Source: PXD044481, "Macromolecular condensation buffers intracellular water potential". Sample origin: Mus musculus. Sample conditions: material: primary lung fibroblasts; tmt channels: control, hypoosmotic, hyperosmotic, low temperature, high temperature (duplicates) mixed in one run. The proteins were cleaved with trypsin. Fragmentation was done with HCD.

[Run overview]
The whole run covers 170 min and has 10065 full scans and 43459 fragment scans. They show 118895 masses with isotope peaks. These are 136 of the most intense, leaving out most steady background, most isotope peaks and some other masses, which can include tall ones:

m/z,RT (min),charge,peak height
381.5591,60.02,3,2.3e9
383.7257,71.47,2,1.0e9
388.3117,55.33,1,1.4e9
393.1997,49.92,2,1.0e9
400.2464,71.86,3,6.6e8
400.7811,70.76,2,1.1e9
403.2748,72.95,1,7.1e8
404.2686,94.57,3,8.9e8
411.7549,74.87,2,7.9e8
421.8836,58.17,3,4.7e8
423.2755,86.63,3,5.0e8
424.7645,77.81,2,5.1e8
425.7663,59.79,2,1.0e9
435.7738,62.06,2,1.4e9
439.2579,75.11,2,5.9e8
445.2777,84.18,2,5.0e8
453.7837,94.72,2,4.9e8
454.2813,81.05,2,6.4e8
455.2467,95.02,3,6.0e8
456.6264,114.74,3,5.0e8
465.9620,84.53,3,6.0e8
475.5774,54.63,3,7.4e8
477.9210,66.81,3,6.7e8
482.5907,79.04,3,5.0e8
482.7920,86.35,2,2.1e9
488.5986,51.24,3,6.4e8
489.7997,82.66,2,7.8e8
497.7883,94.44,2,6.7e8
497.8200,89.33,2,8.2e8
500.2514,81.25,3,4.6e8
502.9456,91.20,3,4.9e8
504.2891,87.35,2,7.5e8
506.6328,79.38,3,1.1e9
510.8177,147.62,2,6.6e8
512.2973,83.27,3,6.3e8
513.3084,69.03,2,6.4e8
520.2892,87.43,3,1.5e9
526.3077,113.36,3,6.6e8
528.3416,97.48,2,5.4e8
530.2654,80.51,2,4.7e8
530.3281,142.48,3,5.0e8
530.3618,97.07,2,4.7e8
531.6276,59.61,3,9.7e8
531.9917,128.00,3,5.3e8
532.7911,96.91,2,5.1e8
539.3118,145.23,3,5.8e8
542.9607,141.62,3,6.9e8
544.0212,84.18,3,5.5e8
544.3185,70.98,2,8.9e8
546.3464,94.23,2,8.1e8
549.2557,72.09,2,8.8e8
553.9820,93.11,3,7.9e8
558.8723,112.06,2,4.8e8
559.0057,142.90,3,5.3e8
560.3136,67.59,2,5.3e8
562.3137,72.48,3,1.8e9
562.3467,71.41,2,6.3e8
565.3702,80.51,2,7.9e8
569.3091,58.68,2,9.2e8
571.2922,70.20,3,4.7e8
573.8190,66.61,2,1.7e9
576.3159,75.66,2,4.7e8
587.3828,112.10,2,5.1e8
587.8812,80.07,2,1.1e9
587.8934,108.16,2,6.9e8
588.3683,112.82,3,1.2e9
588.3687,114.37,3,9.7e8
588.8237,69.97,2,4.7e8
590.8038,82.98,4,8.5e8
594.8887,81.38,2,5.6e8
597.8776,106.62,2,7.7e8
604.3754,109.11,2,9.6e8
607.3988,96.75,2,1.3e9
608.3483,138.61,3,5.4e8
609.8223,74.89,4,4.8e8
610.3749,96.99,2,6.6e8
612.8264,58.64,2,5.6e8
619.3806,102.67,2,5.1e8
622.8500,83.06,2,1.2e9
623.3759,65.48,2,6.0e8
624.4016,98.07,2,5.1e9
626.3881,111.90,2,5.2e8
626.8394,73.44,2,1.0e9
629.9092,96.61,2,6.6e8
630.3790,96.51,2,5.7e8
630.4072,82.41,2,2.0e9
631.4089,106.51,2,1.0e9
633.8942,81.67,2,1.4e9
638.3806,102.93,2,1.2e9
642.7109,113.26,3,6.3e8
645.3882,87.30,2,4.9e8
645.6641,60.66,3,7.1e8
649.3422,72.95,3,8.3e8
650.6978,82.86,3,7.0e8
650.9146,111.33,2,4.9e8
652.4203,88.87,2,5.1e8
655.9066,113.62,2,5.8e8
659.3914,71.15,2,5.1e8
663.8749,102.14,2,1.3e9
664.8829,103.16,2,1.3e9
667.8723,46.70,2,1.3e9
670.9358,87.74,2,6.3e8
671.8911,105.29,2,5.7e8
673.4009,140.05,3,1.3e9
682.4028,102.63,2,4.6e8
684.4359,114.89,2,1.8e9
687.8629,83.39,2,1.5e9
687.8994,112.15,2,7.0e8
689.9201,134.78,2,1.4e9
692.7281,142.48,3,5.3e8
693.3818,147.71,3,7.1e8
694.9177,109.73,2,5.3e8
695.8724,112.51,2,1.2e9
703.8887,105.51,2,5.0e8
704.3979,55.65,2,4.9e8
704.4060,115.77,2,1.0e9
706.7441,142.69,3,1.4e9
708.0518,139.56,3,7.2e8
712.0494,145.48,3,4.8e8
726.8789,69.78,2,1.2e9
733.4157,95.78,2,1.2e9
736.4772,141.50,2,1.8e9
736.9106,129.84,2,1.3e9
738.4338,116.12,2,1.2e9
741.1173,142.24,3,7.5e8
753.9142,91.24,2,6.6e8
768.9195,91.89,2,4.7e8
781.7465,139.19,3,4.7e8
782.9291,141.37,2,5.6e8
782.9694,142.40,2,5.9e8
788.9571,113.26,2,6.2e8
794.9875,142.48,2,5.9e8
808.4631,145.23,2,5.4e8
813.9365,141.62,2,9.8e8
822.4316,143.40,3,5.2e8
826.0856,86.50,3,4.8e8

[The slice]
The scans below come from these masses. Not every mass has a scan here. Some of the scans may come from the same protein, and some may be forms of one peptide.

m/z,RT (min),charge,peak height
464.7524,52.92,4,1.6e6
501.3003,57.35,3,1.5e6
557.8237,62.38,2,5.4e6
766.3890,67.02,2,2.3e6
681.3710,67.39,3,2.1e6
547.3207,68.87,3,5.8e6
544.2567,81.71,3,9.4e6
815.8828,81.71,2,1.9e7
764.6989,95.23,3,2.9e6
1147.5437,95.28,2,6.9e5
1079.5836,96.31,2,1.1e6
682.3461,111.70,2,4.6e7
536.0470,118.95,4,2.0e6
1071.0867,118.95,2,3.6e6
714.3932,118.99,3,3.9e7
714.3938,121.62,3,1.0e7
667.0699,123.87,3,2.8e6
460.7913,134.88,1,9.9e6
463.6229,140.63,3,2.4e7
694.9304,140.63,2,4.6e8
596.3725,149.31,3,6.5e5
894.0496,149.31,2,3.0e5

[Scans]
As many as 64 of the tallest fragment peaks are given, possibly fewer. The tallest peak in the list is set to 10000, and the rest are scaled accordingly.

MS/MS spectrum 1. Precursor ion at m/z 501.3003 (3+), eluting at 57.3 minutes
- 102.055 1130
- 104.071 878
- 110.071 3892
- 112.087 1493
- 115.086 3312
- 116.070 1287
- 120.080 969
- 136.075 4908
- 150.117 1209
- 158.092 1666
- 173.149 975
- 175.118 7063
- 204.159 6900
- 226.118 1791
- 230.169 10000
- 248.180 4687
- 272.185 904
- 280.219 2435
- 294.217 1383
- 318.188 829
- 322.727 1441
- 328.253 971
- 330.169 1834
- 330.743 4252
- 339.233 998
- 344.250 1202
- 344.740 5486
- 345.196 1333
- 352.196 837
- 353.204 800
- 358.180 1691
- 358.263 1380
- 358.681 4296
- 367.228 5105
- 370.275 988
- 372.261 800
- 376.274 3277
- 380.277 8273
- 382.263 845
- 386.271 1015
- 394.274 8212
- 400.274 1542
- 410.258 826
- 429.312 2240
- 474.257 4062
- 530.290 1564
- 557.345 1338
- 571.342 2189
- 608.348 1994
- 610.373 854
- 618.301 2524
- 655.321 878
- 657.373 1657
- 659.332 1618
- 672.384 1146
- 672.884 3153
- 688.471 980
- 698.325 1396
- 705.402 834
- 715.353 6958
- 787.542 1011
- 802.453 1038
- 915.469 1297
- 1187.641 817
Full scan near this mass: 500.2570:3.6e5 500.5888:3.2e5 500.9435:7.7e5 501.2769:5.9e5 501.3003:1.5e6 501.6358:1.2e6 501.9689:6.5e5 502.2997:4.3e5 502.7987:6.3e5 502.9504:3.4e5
ID: (tmt)-K(tmt)TVPPC(cam)VSR 0.99
From: Enhancer of mRNA-decapping protein 4 (Edc4, Q3UJB9)
Ions assigned: 230.169 tag ion, 394.274 b3^2, 175.118 y1, 715.353 y6, 344.740 b2^2, 618.301 y5, 571.342 b6^2, 358.180 y6^2, 158.092 y1-NH3, 112.087 R-NH3 immonium, 698.325 y6-NH3, 294.217 b1^2, 915.469 y8, 787.542 b3, 688.471 b2

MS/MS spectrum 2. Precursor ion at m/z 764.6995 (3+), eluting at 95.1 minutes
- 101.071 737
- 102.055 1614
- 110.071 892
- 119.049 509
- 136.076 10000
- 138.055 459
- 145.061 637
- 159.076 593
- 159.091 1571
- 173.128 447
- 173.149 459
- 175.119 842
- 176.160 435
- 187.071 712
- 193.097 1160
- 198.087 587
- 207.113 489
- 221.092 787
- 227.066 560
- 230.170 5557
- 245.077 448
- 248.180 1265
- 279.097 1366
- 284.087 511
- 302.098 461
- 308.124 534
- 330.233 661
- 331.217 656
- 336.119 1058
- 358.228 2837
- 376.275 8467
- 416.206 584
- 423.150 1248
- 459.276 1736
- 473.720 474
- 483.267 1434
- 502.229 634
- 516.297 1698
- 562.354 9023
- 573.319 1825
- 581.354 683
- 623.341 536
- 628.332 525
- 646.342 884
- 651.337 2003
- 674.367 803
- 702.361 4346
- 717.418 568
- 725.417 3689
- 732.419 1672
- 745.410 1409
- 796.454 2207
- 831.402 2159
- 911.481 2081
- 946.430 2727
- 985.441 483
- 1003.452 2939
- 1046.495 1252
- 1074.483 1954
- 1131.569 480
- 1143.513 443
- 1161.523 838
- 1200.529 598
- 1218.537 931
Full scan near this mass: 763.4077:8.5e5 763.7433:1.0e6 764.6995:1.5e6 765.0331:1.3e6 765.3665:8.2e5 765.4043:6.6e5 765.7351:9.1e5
ID: (tmt)-QTGGEEDGASGYDAYWK(tmt) 0.99
From: Zinc finger protein 330 (Znf330, Q922H9)
Ions assigned: 136.076 Y immonium, 562.354 y2, 376.275 y1, 230.170 tag ion, 702.361 b5, 725.417 y3, 1003.452 b8, 358.228 b1, 946.430 b7, 796.454 y4, 831.402 b6, 911.481 y5, 1074.483 b9, 573.319 b4, 459.276 b2, 516.297 b3, 102.055 E immonium, 159.091 W immonium, 279.097 internal-YD, 1046.495 a9, 423.150 internal-SGYD, 193.097 internal-GY-CO, 336.119 internal-GYD, 1218.537 b11, 1161.523 b10, 674.367 a5, 221.092 internal-GY, 101.071 Q immonium, 187.071 internal-GE, 330.233 a1, 145.061 internal-SG, 1200.529 b11-H2O, 159.076 internal-TG, 227.066 internal-ED-H2O, 308.124 internal-SGY, 284.087 internal-EDG-H2O, 985.441 b8-H2O, 1131.569 y7, 302.098 internal-EDG, 245.077 internal-ED, 1143.513 b10-H2O

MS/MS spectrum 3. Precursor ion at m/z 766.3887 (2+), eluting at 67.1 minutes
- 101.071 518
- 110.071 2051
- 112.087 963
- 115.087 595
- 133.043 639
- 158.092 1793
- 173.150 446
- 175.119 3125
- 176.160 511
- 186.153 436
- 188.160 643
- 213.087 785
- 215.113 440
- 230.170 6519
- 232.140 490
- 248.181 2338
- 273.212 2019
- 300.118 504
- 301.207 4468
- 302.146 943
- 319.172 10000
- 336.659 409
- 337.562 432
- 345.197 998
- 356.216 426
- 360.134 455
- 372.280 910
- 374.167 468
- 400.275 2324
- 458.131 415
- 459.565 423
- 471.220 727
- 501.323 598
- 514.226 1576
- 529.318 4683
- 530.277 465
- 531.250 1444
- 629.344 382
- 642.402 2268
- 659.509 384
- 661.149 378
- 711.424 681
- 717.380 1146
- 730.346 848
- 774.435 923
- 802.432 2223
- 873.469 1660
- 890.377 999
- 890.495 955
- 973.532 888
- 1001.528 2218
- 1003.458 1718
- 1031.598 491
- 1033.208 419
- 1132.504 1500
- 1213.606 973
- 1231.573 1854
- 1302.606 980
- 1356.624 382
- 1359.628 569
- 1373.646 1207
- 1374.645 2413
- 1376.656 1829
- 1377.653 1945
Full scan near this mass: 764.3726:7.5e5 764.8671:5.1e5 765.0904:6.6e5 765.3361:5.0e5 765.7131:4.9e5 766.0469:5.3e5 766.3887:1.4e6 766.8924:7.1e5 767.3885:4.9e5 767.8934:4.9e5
ID: (tmt)-AVELC(cam)AQPDSGR 0.99
From: Microtubule-actin cross-linking factor 1, isoforms 6/7 (Macf1, Q69ZZ9)
Ions assigned: 319.172 y3, 230.170 tag ion, 529.318 b3, 301.207 b1, 175.119 y1, 400.275 b2, 642.402 b4, 802.432 b5, 1001.528 b7, 273.212 a1, 1231.573 y11, 158.092 y1-NH3, 1003.458 y9, 873.469 b6, 514.226 y5-NH3, 1132.504 y10, 531.250 y5, 890.377 y8, 1213.606 b9, 112.087 R-NH3 immonium, 302.146 y3-NH3, 774.435 a5, 372.280 a2, 973.532 a7, 730.346 y7, 213.087 internal-PD, 133.043 C(cam) immonium, 501.323 a3, 101.071 Q immonium, 300.118 internal-PDS, 232.140 y2, 360.134 internal-C(cam)AQ, 215.113 y2-NH3

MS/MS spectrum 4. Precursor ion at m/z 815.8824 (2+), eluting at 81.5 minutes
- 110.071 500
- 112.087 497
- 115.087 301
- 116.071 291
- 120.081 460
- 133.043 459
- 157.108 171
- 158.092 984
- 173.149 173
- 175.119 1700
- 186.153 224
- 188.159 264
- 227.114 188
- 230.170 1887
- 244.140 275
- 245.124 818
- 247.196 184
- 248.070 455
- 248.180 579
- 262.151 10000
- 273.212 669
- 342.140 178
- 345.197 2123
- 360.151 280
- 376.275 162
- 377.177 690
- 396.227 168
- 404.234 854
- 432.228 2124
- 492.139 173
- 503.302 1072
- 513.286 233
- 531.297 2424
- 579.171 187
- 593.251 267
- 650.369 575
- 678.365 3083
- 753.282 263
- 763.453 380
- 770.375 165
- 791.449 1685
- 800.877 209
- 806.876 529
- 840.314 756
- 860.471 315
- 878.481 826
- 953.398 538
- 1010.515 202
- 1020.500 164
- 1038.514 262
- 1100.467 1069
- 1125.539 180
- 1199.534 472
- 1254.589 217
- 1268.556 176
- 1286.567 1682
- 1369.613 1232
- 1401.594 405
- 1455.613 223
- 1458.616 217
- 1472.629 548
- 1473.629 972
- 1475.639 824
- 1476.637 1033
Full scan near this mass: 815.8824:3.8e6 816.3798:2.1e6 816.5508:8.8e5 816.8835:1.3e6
ID: (tmt)-DSVFLSC(cam)SEDSR 0.99
From: Methylosome protein WDR77 (Wdr77, Q99J09)
Ions assigned: 262.151 y2, 678.365 b4, 531.297 b3, 432.228 b2, 345.197 b1, 230.170 tag ion, 175.119 y1, 791.449 b5, 1286.567 y11, 1369.613 b10, 503.302 a3, 1100.467 y9, 158.092 y1-NH3, 404.234 a2, 878.481 b6, 245.124 y2-NH3, 840.314 y7, 377.177 y3, 650.369 a4, 953.398 y8, 806.876 p-H2O^2, 112.087 R-NH3 immonium, 1199.534 y10, 120.081 F immonium, 133.043 C(cam) immonium, 248.070 internal-SC(cam), 763.453 a5, 860.471 b6-H2O, 360.151 y3-NH3, 244.140 y2-H2O, 593.251 y5, 753.282 y6, 1038.514 b7, 513.286 b3-H2O, 1254.589 b9, 1010.515 a7, 1125.539 b8, 1268.556 y11-H2O, 492.139 internal-C(cam)SED, 157.108 y1-H2O, 1020.500 b7-H2O

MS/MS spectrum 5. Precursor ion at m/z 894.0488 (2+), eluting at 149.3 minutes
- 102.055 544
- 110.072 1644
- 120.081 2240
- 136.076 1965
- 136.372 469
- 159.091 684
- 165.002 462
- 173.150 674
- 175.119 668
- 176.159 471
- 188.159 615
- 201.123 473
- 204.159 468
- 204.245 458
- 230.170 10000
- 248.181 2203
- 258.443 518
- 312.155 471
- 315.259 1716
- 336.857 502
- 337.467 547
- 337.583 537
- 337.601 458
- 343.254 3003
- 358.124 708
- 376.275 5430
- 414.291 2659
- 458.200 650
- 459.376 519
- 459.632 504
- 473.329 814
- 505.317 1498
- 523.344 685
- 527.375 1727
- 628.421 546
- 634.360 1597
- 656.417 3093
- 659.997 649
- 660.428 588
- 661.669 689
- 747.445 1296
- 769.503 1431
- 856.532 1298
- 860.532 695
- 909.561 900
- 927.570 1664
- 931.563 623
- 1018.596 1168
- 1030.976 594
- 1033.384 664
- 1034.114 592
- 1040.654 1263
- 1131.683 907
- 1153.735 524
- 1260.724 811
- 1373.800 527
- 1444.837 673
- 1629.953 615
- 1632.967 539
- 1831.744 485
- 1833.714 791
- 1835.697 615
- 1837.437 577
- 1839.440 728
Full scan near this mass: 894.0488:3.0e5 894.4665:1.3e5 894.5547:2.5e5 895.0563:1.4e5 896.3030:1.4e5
ID: (tmt)-LALELSALIEEK(tmt) 0.99
From: Melanoma inhibitory activity protein 2 (Mia2, Q91ZV0)
Ions assigned: 230.170 tag ion, 376.275 y1, 656.417 b4, 343.254 b1, 414.291 b2, 527.375 b3, 315.259 a1, 927.570 b7, 634.360 y3, 505.317 y2, 769.503 b5, 856.532 b6, 747.445 y4, 1040.654 b8, 1018.596 y7, 1131.683 y8, 909.561 b7-H2O, 1260.724 y9, 860.532 y5, 1444.837 y11, 931.563 y6, 628.421 a4, 102.055 E immonium, 1373.800 y10, 1153.735 b9, 201.123 internal-LS

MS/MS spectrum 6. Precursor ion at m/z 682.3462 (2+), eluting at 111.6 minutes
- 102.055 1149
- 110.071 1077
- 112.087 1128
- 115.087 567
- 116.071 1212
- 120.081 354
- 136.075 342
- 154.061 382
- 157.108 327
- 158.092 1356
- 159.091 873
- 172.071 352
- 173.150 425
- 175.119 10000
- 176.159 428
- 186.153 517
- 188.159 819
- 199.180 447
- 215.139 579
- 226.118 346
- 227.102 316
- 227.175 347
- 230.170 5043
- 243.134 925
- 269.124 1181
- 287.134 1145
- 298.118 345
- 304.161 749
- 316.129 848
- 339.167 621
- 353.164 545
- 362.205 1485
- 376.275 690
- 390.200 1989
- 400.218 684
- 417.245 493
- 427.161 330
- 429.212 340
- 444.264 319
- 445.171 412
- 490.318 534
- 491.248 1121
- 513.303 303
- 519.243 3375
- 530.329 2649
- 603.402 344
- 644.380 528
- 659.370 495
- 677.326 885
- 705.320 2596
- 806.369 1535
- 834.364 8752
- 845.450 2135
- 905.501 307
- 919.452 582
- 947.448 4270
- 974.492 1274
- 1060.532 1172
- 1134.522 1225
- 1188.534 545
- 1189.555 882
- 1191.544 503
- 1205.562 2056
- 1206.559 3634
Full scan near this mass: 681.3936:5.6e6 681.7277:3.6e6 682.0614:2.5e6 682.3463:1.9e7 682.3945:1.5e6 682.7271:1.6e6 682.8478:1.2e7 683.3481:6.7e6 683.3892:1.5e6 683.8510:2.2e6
ID: (tmt)-C(cam)EWELLER 0.99
From: von Willebrand factor A domain-containing protein 5A (Vwa5a, Q99KC8)
Ions assigned: 175.119 y1, 834.364 b4, 230.170 tag ion, 947.448 b5, 519.243 b2, 530.329 y4, 705.320 b3, 845.450 y6, 390.200 b1, 806.369 a4, 362.205 a1, 158.092 y1-NH3, 974.492 y7, 1060.532 b6, 102.055 E immonium, 287.134 y2-NH3, 112.087 R-NH3 immonium, 491.248 a2, 243.134 internal-EL, 677.326 a3, 159.091 W immonium, 316.129 internal-EW, 304.161 y2, 400.218 y3-NH3, 919.452 a5, 215.139 internal-EL-CO, 659.370 y5, 417.245 y3, 199.180 internal-LL-CO, 445.171 internal-EWE, 227.175 internal-LL, 298.118 internal-EW-H2O, 429.212 internal-WEL, 427.161 internal-EWE-H2O, 157.108 y1-H2O, 513.303 y4-NH3

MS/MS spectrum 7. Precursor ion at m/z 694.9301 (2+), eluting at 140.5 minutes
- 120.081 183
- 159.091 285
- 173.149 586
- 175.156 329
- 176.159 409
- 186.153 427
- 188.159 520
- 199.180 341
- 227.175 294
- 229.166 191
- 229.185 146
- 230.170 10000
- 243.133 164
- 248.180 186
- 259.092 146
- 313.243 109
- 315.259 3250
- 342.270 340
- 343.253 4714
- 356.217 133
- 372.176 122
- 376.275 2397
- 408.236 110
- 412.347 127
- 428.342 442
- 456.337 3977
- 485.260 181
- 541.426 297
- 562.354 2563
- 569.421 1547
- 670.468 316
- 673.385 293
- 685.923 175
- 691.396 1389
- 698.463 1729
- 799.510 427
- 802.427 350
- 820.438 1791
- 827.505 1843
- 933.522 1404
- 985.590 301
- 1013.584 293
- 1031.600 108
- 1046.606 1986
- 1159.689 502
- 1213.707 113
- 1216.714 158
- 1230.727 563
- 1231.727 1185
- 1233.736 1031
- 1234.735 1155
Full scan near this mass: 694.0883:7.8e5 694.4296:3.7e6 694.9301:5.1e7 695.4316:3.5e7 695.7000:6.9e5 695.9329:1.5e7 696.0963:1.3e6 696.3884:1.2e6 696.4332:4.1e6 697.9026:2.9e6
ID: (tmt)-ILIEEWK(tmt) 0.99
From: Glucosidase 2 subunit beta (Prkcsh, O08795)
Ions assigned: 230.170 tag ion, 343.253 b1, 456.337 b2, 315.259 a1, 562.354 y2, 376.275 y1, 1046.606 y6, 827.505 b5, 820.438 y4, 698.463 b4, 569.421 b3, 933.522 y5, 691.396 y3, 428.342 a2, 799.510 a5, 802.427 y4-H2O, 199.180 internal-LI-CO, 670.468 a4, 985.590 a6, 541.426 a3, 227.175 internal-LI, 1013.584 b6, 673.385 y3-H2O, 159.091 W immonium, 485.260 internal-LIEE, 685.923 p-H2O^2, 243.133 internal-IE, 259.092 internal-EE, 356.217 internal-LIE, 372.176 internal-IEE

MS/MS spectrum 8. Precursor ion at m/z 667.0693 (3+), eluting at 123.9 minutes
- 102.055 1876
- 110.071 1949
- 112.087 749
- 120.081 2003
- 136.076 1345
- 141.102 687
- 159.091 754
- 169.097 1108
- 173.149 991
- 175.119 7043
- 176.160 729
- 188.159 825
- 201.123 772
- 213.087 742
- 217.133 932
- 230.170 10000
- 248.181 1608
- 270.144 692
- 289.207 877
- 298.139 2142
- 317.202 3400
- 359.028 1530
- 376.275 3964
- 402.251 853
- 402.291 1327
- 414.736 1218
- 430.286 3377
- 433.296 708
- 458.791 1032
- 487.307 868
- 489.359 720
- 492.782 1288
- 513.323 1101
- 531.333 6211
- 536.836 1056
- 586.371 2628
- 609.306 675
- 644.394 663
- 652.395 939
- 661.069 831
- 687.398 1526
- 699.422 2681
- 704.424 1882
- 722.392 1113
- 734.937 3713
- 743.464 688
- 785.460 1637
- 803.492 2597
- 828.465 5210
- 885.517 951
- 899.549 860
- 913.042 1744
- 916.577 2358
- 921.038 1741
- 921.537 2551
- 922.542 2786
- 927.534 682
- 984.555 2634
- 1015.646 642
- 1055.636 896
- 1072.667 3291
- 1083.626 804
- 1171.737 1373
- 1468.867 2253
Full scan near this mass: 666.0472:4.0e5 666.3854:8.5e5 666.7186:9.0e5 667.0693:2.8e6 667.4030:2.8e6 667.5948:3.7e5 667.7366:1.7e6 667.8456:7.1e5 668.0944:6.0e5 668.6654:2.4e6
ID: (tmt)-SITPAEVGVLVGK(tmt)DR 0.99
From: Profilin-1 (Pfn1, P62962)
Ions assigned: 230.170 tag ion, 175.119 y1, 531.333 b3, 828.465 b6, 734.937 y12^2, 317.202 b1, 430.286 b2, 1072.667 y8, 699.422 b5, 984.555 b8, 586.371 y9^2, 803.492 y5, 916.577 y6, 1468.867 y12, 298.139 internal-PAE, 704.424 y4, 102.055 E immonium, 913.042 b14^2, 785.460 y13^2, 687.398 y4-NH3, 1171.737 y9, 402.291 a2, 169.097 internal-PA, 513.323 b3-H2O, 536.836 y8^2, 458.791 y6^2, 1055.636 y8-NH3, 289.207 a1, 899.549 y6-NH3, 402.251 y5^2, 661.069 p-H2O^3, 1083.626 b9, 112.087 R-NH3 immonium, 270.144 internal-TPA, 141.102 internal-PA-CO, 927.534 b7, 1015.646 y7

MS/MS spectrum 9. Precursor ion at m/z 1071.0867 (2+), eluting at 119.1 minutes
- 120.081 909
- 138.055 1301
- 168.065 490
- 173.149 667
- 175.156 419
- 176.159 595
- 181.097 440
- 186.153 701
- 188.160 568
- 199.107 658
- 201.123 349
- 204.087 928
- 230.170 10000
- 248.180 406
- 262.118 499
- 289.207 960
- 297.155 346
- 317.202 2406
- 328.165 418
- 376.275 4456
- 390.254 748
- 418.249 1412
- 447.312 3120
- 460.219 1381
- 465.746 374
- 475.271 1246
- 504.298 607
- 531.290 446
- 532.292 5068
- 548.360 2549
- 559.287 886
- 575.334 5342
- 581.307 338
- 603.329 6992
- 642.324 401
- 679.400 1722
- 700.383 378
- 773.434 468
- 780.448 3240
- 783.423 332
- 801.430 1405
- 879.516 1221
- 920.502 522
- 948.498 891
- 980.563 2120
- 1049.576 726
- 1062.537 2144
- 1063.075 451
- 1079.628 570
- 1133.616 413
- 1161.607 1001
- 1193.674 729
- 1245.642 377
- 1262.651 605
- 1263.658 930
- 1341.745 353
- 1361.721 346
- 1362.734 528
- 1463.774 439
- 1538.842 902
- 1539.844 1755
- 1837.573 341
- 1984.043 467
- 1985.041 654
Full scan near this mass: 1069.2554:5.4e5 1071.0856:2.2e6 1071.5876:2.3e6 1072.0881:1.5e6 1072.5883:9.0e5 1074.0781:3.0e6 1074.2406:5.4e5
ID: (tmt)-STGGAPTFNVTVTMTAK(tmt) 0.99
From: Profilin-1 (Pfn1, P62962)
Ions assigned: 230.170 tag ion, 603.329 b5, 575.334 a5, 532.292 b4, 376.275 y1, 780.448 y5, 447.312 y2, 548.360 y3, 317.202 b1, 1062.537 b9, 980.563 y7, 679.400 y4, 418.249 b2, 801.430 b7, 460.219 internal-PTFN, 475.271 b3, 879.516 y6, 1161.607 b10, 289.207 a1, 1263.658 b11 13C, 120.081 F immonium, 1538.842 y12, 948.498 b8, 559.287 internal-PTFNV, 390.254 a2, 1193.674 y9, 199.107 internal-PT, 504.298 a4, 1262.651 b11, 1079.628 y8, 1362.734 b12 13C, 920.502 a8, 262.118 internal-FN, 773.434 a7, 181.097 internal-PT-H2O, 1133.616 a10, 700.383 b6, 201.123 internal-VT, 1361.721 b12, 783.423 b7-H2O

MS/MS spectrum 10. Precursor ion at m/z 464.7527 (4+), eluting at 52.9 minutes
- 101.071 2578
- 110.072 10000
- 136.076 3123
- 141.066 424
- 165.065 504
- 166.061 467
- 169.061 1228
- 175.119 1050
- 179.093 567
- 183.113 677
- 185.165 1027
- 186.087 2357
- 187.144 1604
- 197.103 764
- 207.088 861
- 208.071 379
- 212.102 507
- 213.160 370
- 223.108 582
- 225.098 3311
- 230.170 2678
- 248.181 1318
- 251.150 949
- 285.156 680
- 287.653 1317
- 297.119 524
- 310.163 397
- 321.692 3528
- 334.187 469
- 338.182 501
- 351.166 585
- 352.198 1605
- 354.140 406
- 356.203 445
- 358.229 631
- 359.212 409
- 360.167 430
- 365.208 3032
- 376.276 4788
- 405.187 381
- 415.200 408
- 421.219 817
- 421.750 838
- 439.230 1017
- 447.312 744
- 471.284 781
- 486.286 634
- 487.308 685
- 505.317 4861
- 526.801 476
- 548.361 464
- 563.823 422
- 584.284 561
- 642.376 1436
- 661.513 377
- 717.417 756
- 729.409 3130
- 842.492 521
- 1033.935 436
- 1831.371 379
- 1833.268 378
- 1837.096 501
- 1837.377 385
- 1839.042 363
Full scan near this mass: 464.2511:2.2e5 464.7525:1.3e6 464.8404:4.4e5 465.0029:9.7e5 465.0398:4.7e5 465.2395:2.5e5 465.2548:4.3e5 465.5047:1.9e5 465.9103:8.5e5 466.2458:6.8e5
ID: TIHSYQGQVISHEK(tmt) 0.99
From: Melanoma inhibitory activity protein 2 (Mia2, Q91ZV0)
Ions assigned: 110.072 H immonium, 505.317 y2, 376.276 y1, 321.692 y3^2, 225.098 internal-HS, 729.409 y4, 136.076 Y immonium, 365.208 y4^2, 230.170 tag ion, 101.071 Q immonium, 186.087 internal-QG, 352.198 b3, 187.144 a2, 642.376 y3, 185.165 internal-VI-CO, 439.230 b4, 251.150 internal-IH, 207.088 internal-HS-H2O, 421.750 y5^2, 421.219 b4-H2O, 471.284 y6^2, 197.103 internal-HS-CO, 487.308 y2-H2O, 285.156 internal-GQV, 584.284 b5-H2O, 842.492 y5, 338.182 internal-IHS, 526.801 y7-NH3^2, 334.187 b3-H2O, 356.203 y4-H2O^2, 563.823 y8^2, 354.140 internal-SHE, 213.160 internal-VI

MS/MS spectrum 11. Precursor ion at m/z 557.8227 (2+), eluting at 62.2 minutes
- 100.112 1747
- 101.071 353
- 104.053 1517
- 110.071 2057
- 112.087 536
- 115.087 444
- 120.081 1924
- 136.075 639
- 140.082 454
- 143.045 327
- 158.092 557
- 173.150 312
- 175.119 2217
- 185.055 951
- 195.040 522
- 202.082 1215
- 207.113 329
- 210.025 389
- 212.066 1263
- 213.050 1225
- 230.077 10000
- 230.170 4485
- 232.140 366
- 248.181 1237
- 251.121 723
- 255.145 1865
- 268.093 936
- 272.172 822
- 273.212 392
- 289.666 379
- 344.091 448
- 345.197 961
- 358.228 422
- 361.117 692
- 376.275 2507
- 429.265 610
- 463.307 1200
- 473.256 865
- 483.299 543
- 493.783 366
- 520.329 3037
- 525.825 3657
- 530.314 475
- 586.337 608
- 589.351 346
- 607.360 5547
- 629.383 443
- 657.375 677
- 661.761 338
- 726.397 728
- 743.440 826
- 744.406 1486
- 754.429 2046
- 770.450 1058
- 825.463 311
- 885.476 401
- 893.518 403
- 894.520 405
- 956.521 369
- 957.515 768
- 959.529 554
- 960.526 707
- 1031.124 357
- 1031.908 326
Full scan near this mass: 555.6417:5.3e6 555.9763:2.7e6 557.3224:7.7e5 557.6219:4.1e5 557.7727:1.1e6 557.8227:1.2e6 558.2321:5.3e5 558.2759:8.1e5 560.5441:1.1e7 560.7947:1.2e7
ID: (tmt)-DQLASVPR 0.99
From: Microtubule-actin cross-linking factor 1, isoforms 6/7 (Macf1, Q69ZZ9)
Ions assigned: 230.170 tag ion, 175.119 y1, 255.145 y2-NH3, 744.406 b5, 770.450 y7, 345.197 b1, 473.256 b2, 272.172 y2, 726.397 b5-H2O, 657.375 b4, 586.337 b3, 158.092 y1-NH3, 112.087 R-NH3 immonium, 629.383 a4, 101.071 Q immonium, 825.463 b6-H2O

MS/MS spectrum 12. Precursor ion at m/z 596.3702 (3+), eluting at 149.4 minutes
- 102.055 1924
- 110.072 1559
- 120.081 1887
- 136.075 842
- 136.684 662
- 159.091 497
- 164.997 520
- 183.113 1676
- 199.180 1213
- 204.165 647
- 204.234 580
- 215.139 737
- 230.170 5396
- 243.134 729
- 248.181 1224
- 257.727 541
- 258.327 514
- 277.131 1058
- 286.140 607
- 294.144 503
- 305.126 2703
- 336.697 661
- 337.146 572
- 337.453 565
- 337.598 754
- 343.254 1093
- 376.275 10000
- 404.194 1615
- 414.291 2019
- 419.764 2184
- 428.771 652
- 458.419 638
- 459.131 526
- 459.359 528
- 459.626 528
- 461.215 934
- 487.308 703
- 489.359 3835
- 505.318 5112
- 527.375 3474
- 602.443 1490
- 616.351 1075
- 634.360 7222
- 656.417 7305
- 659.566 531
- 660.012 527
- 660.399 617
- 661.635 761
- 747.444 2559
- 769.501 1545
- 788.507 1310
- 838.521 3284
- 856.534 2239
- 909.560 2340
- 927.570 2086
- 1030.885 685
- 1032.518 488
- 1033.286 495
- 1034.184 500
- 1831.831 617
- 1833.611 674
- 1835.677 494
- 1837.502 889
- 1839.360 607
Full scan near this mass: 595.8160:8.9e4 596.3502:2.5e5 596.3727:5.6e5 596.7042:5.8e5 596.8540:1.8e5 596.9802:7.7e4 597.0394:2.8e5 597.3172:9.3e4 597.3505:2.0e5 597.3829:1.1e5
Same neutral mass as scan 5, in a different charge state and at about the same time. Recurring here: scan 5's b4, b5, b6, b7, y1, y2, y3 and y4.
ID: (tmt)-LALELSALIEEK(tmt) 0.99
From: Melanoma inhibitory activity protein 2 (Mia2, Q91ZV0)
Ions assigned: 376.275 y1, 656.417 b4, 634.360 y3, 230.170 tag ion, 505.318 y2, 527.375 b3, 838.521 b6-H2O, 747.444 y4, 909.560 b7-H2O, 856.534 b6, 927.570 b7, 414.291 b2, 102.055 E immonium, 769.501 b5, 343.254 b1, 616.351 y3-H2O, 215.139 internal-LE-CO, 243.134 internal-LE, 487.308 y2-H2O

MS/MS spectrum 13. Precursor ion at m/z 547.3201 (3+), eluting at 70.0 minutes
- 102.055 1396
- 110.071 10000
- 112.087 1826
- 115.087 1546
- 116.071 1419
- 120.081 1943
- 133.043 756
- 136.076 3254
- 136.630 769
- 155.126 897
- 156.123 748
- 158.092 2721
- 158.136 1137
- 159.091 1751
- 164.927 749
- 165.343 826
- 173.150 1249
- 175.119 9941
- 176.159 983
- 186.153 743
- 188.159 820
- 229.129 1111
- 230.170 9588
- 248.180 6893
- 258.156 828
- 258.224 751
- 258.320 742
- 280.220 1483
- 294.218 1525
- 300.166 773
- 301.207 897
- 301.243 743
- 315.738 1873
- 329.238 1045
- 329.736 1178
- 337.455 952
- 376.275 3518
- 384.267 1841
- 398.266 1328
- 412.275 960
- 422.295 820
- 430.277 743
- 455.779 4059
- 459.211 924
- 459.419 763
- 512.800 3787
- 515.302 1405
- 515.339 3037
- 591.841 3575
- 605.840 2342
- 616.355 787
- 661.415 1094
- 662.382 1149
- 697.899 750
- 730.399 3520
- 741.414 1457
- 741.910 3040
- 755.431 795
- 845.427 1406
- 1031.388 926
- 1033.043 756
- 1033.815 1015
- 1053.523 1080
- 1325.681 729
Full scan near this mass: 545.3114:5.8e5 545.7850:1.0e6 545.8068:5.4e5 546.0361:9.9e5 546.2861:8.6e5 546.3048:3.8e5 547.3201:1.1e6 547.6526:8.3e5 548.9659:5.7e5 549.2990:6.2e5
ID: (tmt)-K(tmt)AHDNWLAAR 0.99
From: Melanoma inhibitory activity protein 2 (Mia2, Q91ZV0)
Ions assigned: 110.071 H immonium, 175.119 y1, 230.170 tag ion, 455.779 b4^2, 512.800 b5^2, 730.399 y6, 158.092 y1-NH3, 605.840 b6^2, 112.087 R-NH3 immonium, 159.091 W immonium, 294.218 b1^2, 845.427 y7, 398.266 b3^2, 329.736 b2^2, 662.382 b7^2, 229.129 y2-NH3, 1053.523 y9, 616.355 y5, 300.166 y3-NH3, 697.899 b8^2, 430.277 y4

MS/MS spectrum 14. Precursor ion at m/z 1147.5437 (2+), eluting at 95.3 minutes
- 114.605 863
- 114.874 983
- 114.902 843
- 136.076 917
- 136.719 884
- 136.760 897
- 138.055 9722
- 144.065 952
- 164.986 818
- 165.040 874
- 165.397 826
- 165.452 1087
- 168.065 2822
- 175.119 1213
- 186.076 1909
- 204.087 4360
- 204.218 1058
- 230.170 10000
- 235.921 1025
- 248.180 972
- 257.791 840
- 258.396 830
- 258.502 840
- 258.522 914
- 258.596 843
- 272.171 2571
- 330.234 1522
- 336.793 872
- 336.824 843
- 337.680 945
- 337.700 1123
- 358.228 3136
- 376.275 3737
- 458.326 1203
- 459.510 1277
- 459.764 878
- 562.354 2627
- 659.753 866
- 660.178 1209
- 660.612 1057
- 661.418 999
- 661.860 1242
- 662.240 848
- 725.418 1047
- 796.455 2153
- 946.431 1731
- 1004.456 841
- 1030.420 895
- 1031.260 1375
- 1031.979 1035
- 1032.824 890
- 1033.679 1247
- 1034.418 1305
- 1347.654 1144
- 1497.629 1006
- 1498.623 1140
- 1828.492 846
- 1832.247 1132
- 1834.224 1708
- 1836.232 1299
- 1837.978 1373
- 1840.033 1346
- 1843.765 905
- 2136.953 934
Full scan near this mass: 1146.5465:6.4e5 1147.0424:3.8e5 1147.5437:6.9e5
ID: (tmt)-QTGGEEDGASGYDAYWK(tmt) isolated at M+2 0.90
From: Zinc finger protein 330 (Znf330, Q922H9)
Ions assigned: 230.170 tag ion, 376.275 y1, 358.228 b1, 562.354 y2, 796.455 y4, 946.431 b7, 330.234 a1, 725.418 y3, 136.076 Y immonium

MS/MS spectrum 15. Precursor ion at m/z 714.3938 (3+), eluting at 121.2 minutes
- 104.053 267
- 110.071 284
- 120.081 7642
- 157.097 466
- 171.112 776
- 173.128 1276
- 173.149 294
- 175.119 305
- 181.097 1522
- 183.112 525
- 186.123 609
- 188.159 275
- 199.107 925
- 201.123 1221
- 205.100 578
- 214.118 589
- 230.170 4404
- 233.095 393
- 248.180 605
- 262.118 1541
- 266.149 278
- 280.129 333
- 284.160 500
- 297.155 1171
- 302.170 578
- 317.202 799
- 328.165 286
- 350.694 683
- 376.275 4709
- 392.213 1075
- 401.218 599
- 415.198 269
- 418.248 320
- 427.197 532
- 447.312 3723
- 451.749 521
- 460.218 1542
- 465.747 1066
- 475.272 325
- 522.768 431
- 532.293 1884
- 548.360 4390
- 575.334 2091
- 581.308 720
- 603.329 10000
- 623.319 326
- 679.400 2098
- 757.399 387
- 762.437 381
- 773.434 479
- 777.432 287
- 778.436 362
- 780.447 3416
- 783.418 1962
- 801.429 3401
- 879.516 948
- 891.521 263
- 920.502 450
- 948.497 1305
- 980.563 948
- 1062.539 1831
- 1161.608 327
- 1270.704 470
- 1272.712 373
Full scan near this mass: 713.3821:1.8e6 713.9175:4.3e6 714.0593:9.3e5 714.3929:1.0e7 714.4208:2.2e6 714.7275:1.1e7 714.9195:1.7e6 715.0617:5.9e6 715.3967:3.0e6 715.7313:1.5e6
The same neutral mass as scan 9, in a different charge state, but 2 min later. The peaks in common include that scan's b10, y1, y2, y3, y4, y5, y6 and y7.
ID: (tmt)-STGGAPTFNVTVTMTAK(tmt) 0.99
From: Profilin-1 (Pfn1, P62962)
Ions assigned: 603.329 b5, 120.081 F immonium, 376.275 y1, 230.170 tag ion, 548.360 y3, 447.312 y2, 780.447 y5, 801.429 b7, 679.400 y4, 575.334 a5, 783.418 b7-H2O, 532.293 b4, 1062.539 b9, 460.218 internal-PTFN, 262.118 internal-FN, 181.097 internal-PT-H2O, 948.497 b8, 173.128 internal-VT-CO, 201.123 internal-VT, 879.516 y6, 980.563 y7, 199.107 internal-PT, 317.202 b1, 171.112 internal-PT-CO, 186.123 internal-NV-CO, 214.118 internal-NV, 302.170 internal-TVT, 205.100 internal-TM-CO, 183.112 internal-VT-H2O, 284.160 internal-TVT-H2O, 773.434 a7, 920.502 a8, 233.095 internal-TM, 762.437 y5-H2O, 1161.608 b10, 475.272 b3, 418.248 b2, 104.053 M immonium

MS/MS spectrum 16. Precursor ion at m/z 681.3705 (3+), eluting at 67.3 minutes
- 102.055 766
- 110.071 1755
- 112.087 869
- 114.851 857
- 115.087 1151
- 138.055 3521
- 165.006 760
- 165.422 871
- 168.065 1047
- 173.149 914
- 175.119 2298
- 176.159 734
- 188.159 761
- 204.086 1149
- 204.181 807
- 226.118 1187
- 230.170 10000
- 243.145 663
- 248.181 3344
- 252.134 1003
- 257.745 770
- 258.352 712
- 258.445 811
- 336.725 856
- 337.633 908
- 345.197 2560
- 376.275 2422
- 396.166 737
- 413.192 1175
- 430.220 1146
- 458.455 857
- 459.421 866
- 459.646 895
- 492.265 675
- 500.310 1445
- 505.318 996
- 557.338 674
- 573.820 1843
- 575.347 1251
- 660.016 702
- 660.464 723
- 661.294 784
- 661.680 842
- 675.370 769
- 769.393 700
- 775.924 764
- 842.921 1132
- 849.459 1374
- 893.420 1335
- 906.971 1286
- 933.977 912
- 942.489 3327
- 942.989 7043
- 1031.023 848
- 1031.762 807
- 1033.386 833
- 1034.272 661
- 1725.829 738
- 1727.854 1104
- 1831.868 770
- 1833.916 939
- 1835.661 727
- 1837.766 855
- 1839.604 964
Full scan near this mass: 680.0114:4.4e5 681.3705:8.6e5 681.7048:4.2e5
ID: (tmt)-DFGSQEASK(tmt)EEK(tmt) 0.90
From: von Willebrand factor A domain-containing protein 5A (Vwa5a, Q99KC8)
Ions assigned: 230.170 tag ion, 345.197 b1, 376.275 y1, 849.459 y11^2, 893.420 b6, 575.347 y6^2, 505.318 y2, 675.370 p-H2O^3, 102.055 E immonium, 775.924 y10^2, 769.393 b10^2, 492.265 b2

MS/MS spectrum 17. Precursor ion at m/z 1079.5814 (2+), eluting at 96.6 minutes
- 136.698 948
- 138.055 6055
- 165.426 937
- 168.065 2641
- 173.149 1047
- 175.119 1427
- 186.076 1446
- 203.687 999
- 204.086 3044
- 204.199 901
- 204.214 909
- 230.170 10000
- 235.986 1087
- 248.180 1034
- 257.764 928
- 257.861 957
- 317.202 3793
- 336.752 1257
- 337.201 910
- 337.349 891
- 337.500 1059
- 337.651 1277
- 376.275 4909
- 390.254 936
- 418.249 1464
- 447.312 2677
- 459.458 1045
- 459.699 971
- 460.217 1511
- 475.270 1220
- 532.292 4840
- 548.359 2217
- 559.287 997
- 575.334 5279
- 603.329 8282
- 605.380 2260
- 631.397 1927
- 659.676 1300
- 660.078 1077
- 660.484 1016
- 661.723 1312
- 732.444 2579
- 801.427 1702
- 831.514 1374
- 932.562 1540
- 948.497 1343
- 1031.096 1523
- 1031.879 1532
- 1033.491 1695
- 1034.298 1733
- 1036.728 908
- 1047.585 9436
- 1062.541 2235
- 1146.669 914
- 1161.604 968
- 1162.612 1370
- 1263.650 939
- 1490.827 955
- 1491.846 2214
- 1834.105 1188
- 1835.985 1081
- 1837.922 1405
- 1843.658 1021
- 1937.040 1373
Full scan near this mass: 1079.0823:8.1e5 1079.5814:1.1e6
ID: (tmt)-STGGAPTFNVTVTM(ox)TAK(tmt) isolated at M+1 0.85
From: Profilin-1 (Pfn1, P62962)
Ions assigned: 230.170 tag ion, 603.329 b5, 575.334 a5, 376.275 y1, 532.292 b4, 317.202 b1, 447.312 y2, 732.444 y5-CH4SO, 1062.541 b9, 548.359 y3, 631.397 y4-CH4SO, 801.427 b7, 932.562 y7-CH4SO, 460.217 internal-PTFN, 418.249 b2, 831.514 y6-CH4SO, 1162.612 b10 13C, 948.497 b8, 475.270 b3, 559.287 internal-PTFNV, 1161.604 b10, 390.254 a2

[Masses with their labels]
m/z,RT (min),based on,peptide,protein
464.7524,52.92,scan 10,TIHSYQGQVISHEK(tmt),Mia2
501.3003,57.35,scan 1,(tmt)-K(tmt)TVPPC(cam)VSR,Edc4
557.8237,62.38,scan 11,(tmt)-DQLASVPR,Macf1
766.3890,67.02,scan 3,(tmt)-AVELC(cam)AQPDSGR,Macf1
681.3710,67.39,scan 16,(tmt)-DFGSQEASK(tmt)EEK(tmt),Vwa5a
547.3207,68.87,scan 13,(tmt)-K(tmt)AHDNWLAAR,Mia2
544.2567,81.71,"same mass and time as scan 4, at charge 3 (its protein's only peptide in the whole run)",(tmt)-DSVFLSC(cam)SEDSR,Wdr77 (rests on one peptide)
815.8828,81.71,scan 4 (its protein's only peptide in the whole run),(tmt)-DSVFLSC(cam)SEDSR,Wdr77 (rests on one peptide)
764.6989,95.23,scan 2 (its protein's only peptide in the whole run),(tmt)-QTGGEEDGASGYDAYWK(tmt),Znf330 (rests on one peptide)
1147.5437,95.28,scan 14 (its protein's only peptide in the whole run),(tmt)-QTGGEEDGASGYDAYWK(tmt) isolated at M+2,Znf330 (rests on one peptide)
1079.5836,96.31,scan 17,(tmt)-STGGAPTFNVTVTM(ox)TAK(tmt) isolated at M+1,Pfn1
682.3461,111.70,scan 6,(tmt)-C(cam)EWELLER,Vwa5a
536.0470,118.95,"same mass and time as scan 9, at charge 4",(tmt)-STGGAPTFNVTVTMTAK(tmt),Pfn1
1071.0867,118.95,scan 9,(tmt)-STGGAPTFNVTVTMTAK(tmt),Pfn1
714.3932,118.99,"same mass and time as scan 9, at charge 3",(tmt)-STGGAPTFNVTVTMTAK(tmt),Pfn1
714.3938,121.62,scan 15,(tmt)-STGGAPTFNVTVTMTAK(tmt),Pfn1
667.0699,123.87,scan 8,(tmt)-SITPAEVGVLVGK(tmt)DR,Pfn1
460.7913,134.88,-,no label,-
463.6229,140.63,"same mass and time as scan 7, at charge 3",(tmt)-ILIEEWK(tmt),Prkcsh
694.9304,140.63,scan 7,(tmt)-ILIEEWK(tmt),Prkcsh
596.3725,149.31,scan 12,(tmt)-LALELSALIEEK(tmt),Mia2
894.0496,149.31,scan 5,(tmt)-LALELSALIEEK(tmt),Mia2

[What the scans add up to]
- Scans 3 and 11: 2 peptides of Microtubule-actin cross-linking factor 1, isoforms 6/7 (Macf1, Q69ZZ9). These scans cover residues 403-410 and 546-557 of its 3305 residues.
- Scans 5, 10, 12 and 13: 3 peptides of Melanoma inhibitory activity protein 2 (Mia2, Q91ZV0). These scans cover residues 668-679 and 1040-1063 of its 1396 residues.
- Scans 6 and 16: 2 peptides of von Willebrand factor A domain-containing protein 5A (Vwa5a, Q99KC8). These scans cover residues 558-569 and 750-757 of its 793 residues.
- Scans 8, 9, 15 and 17: 2 peptides of Profilin-1 (Pfn1, P62962). These scans cover residues 42-56 and 92-108 of its 140 residues.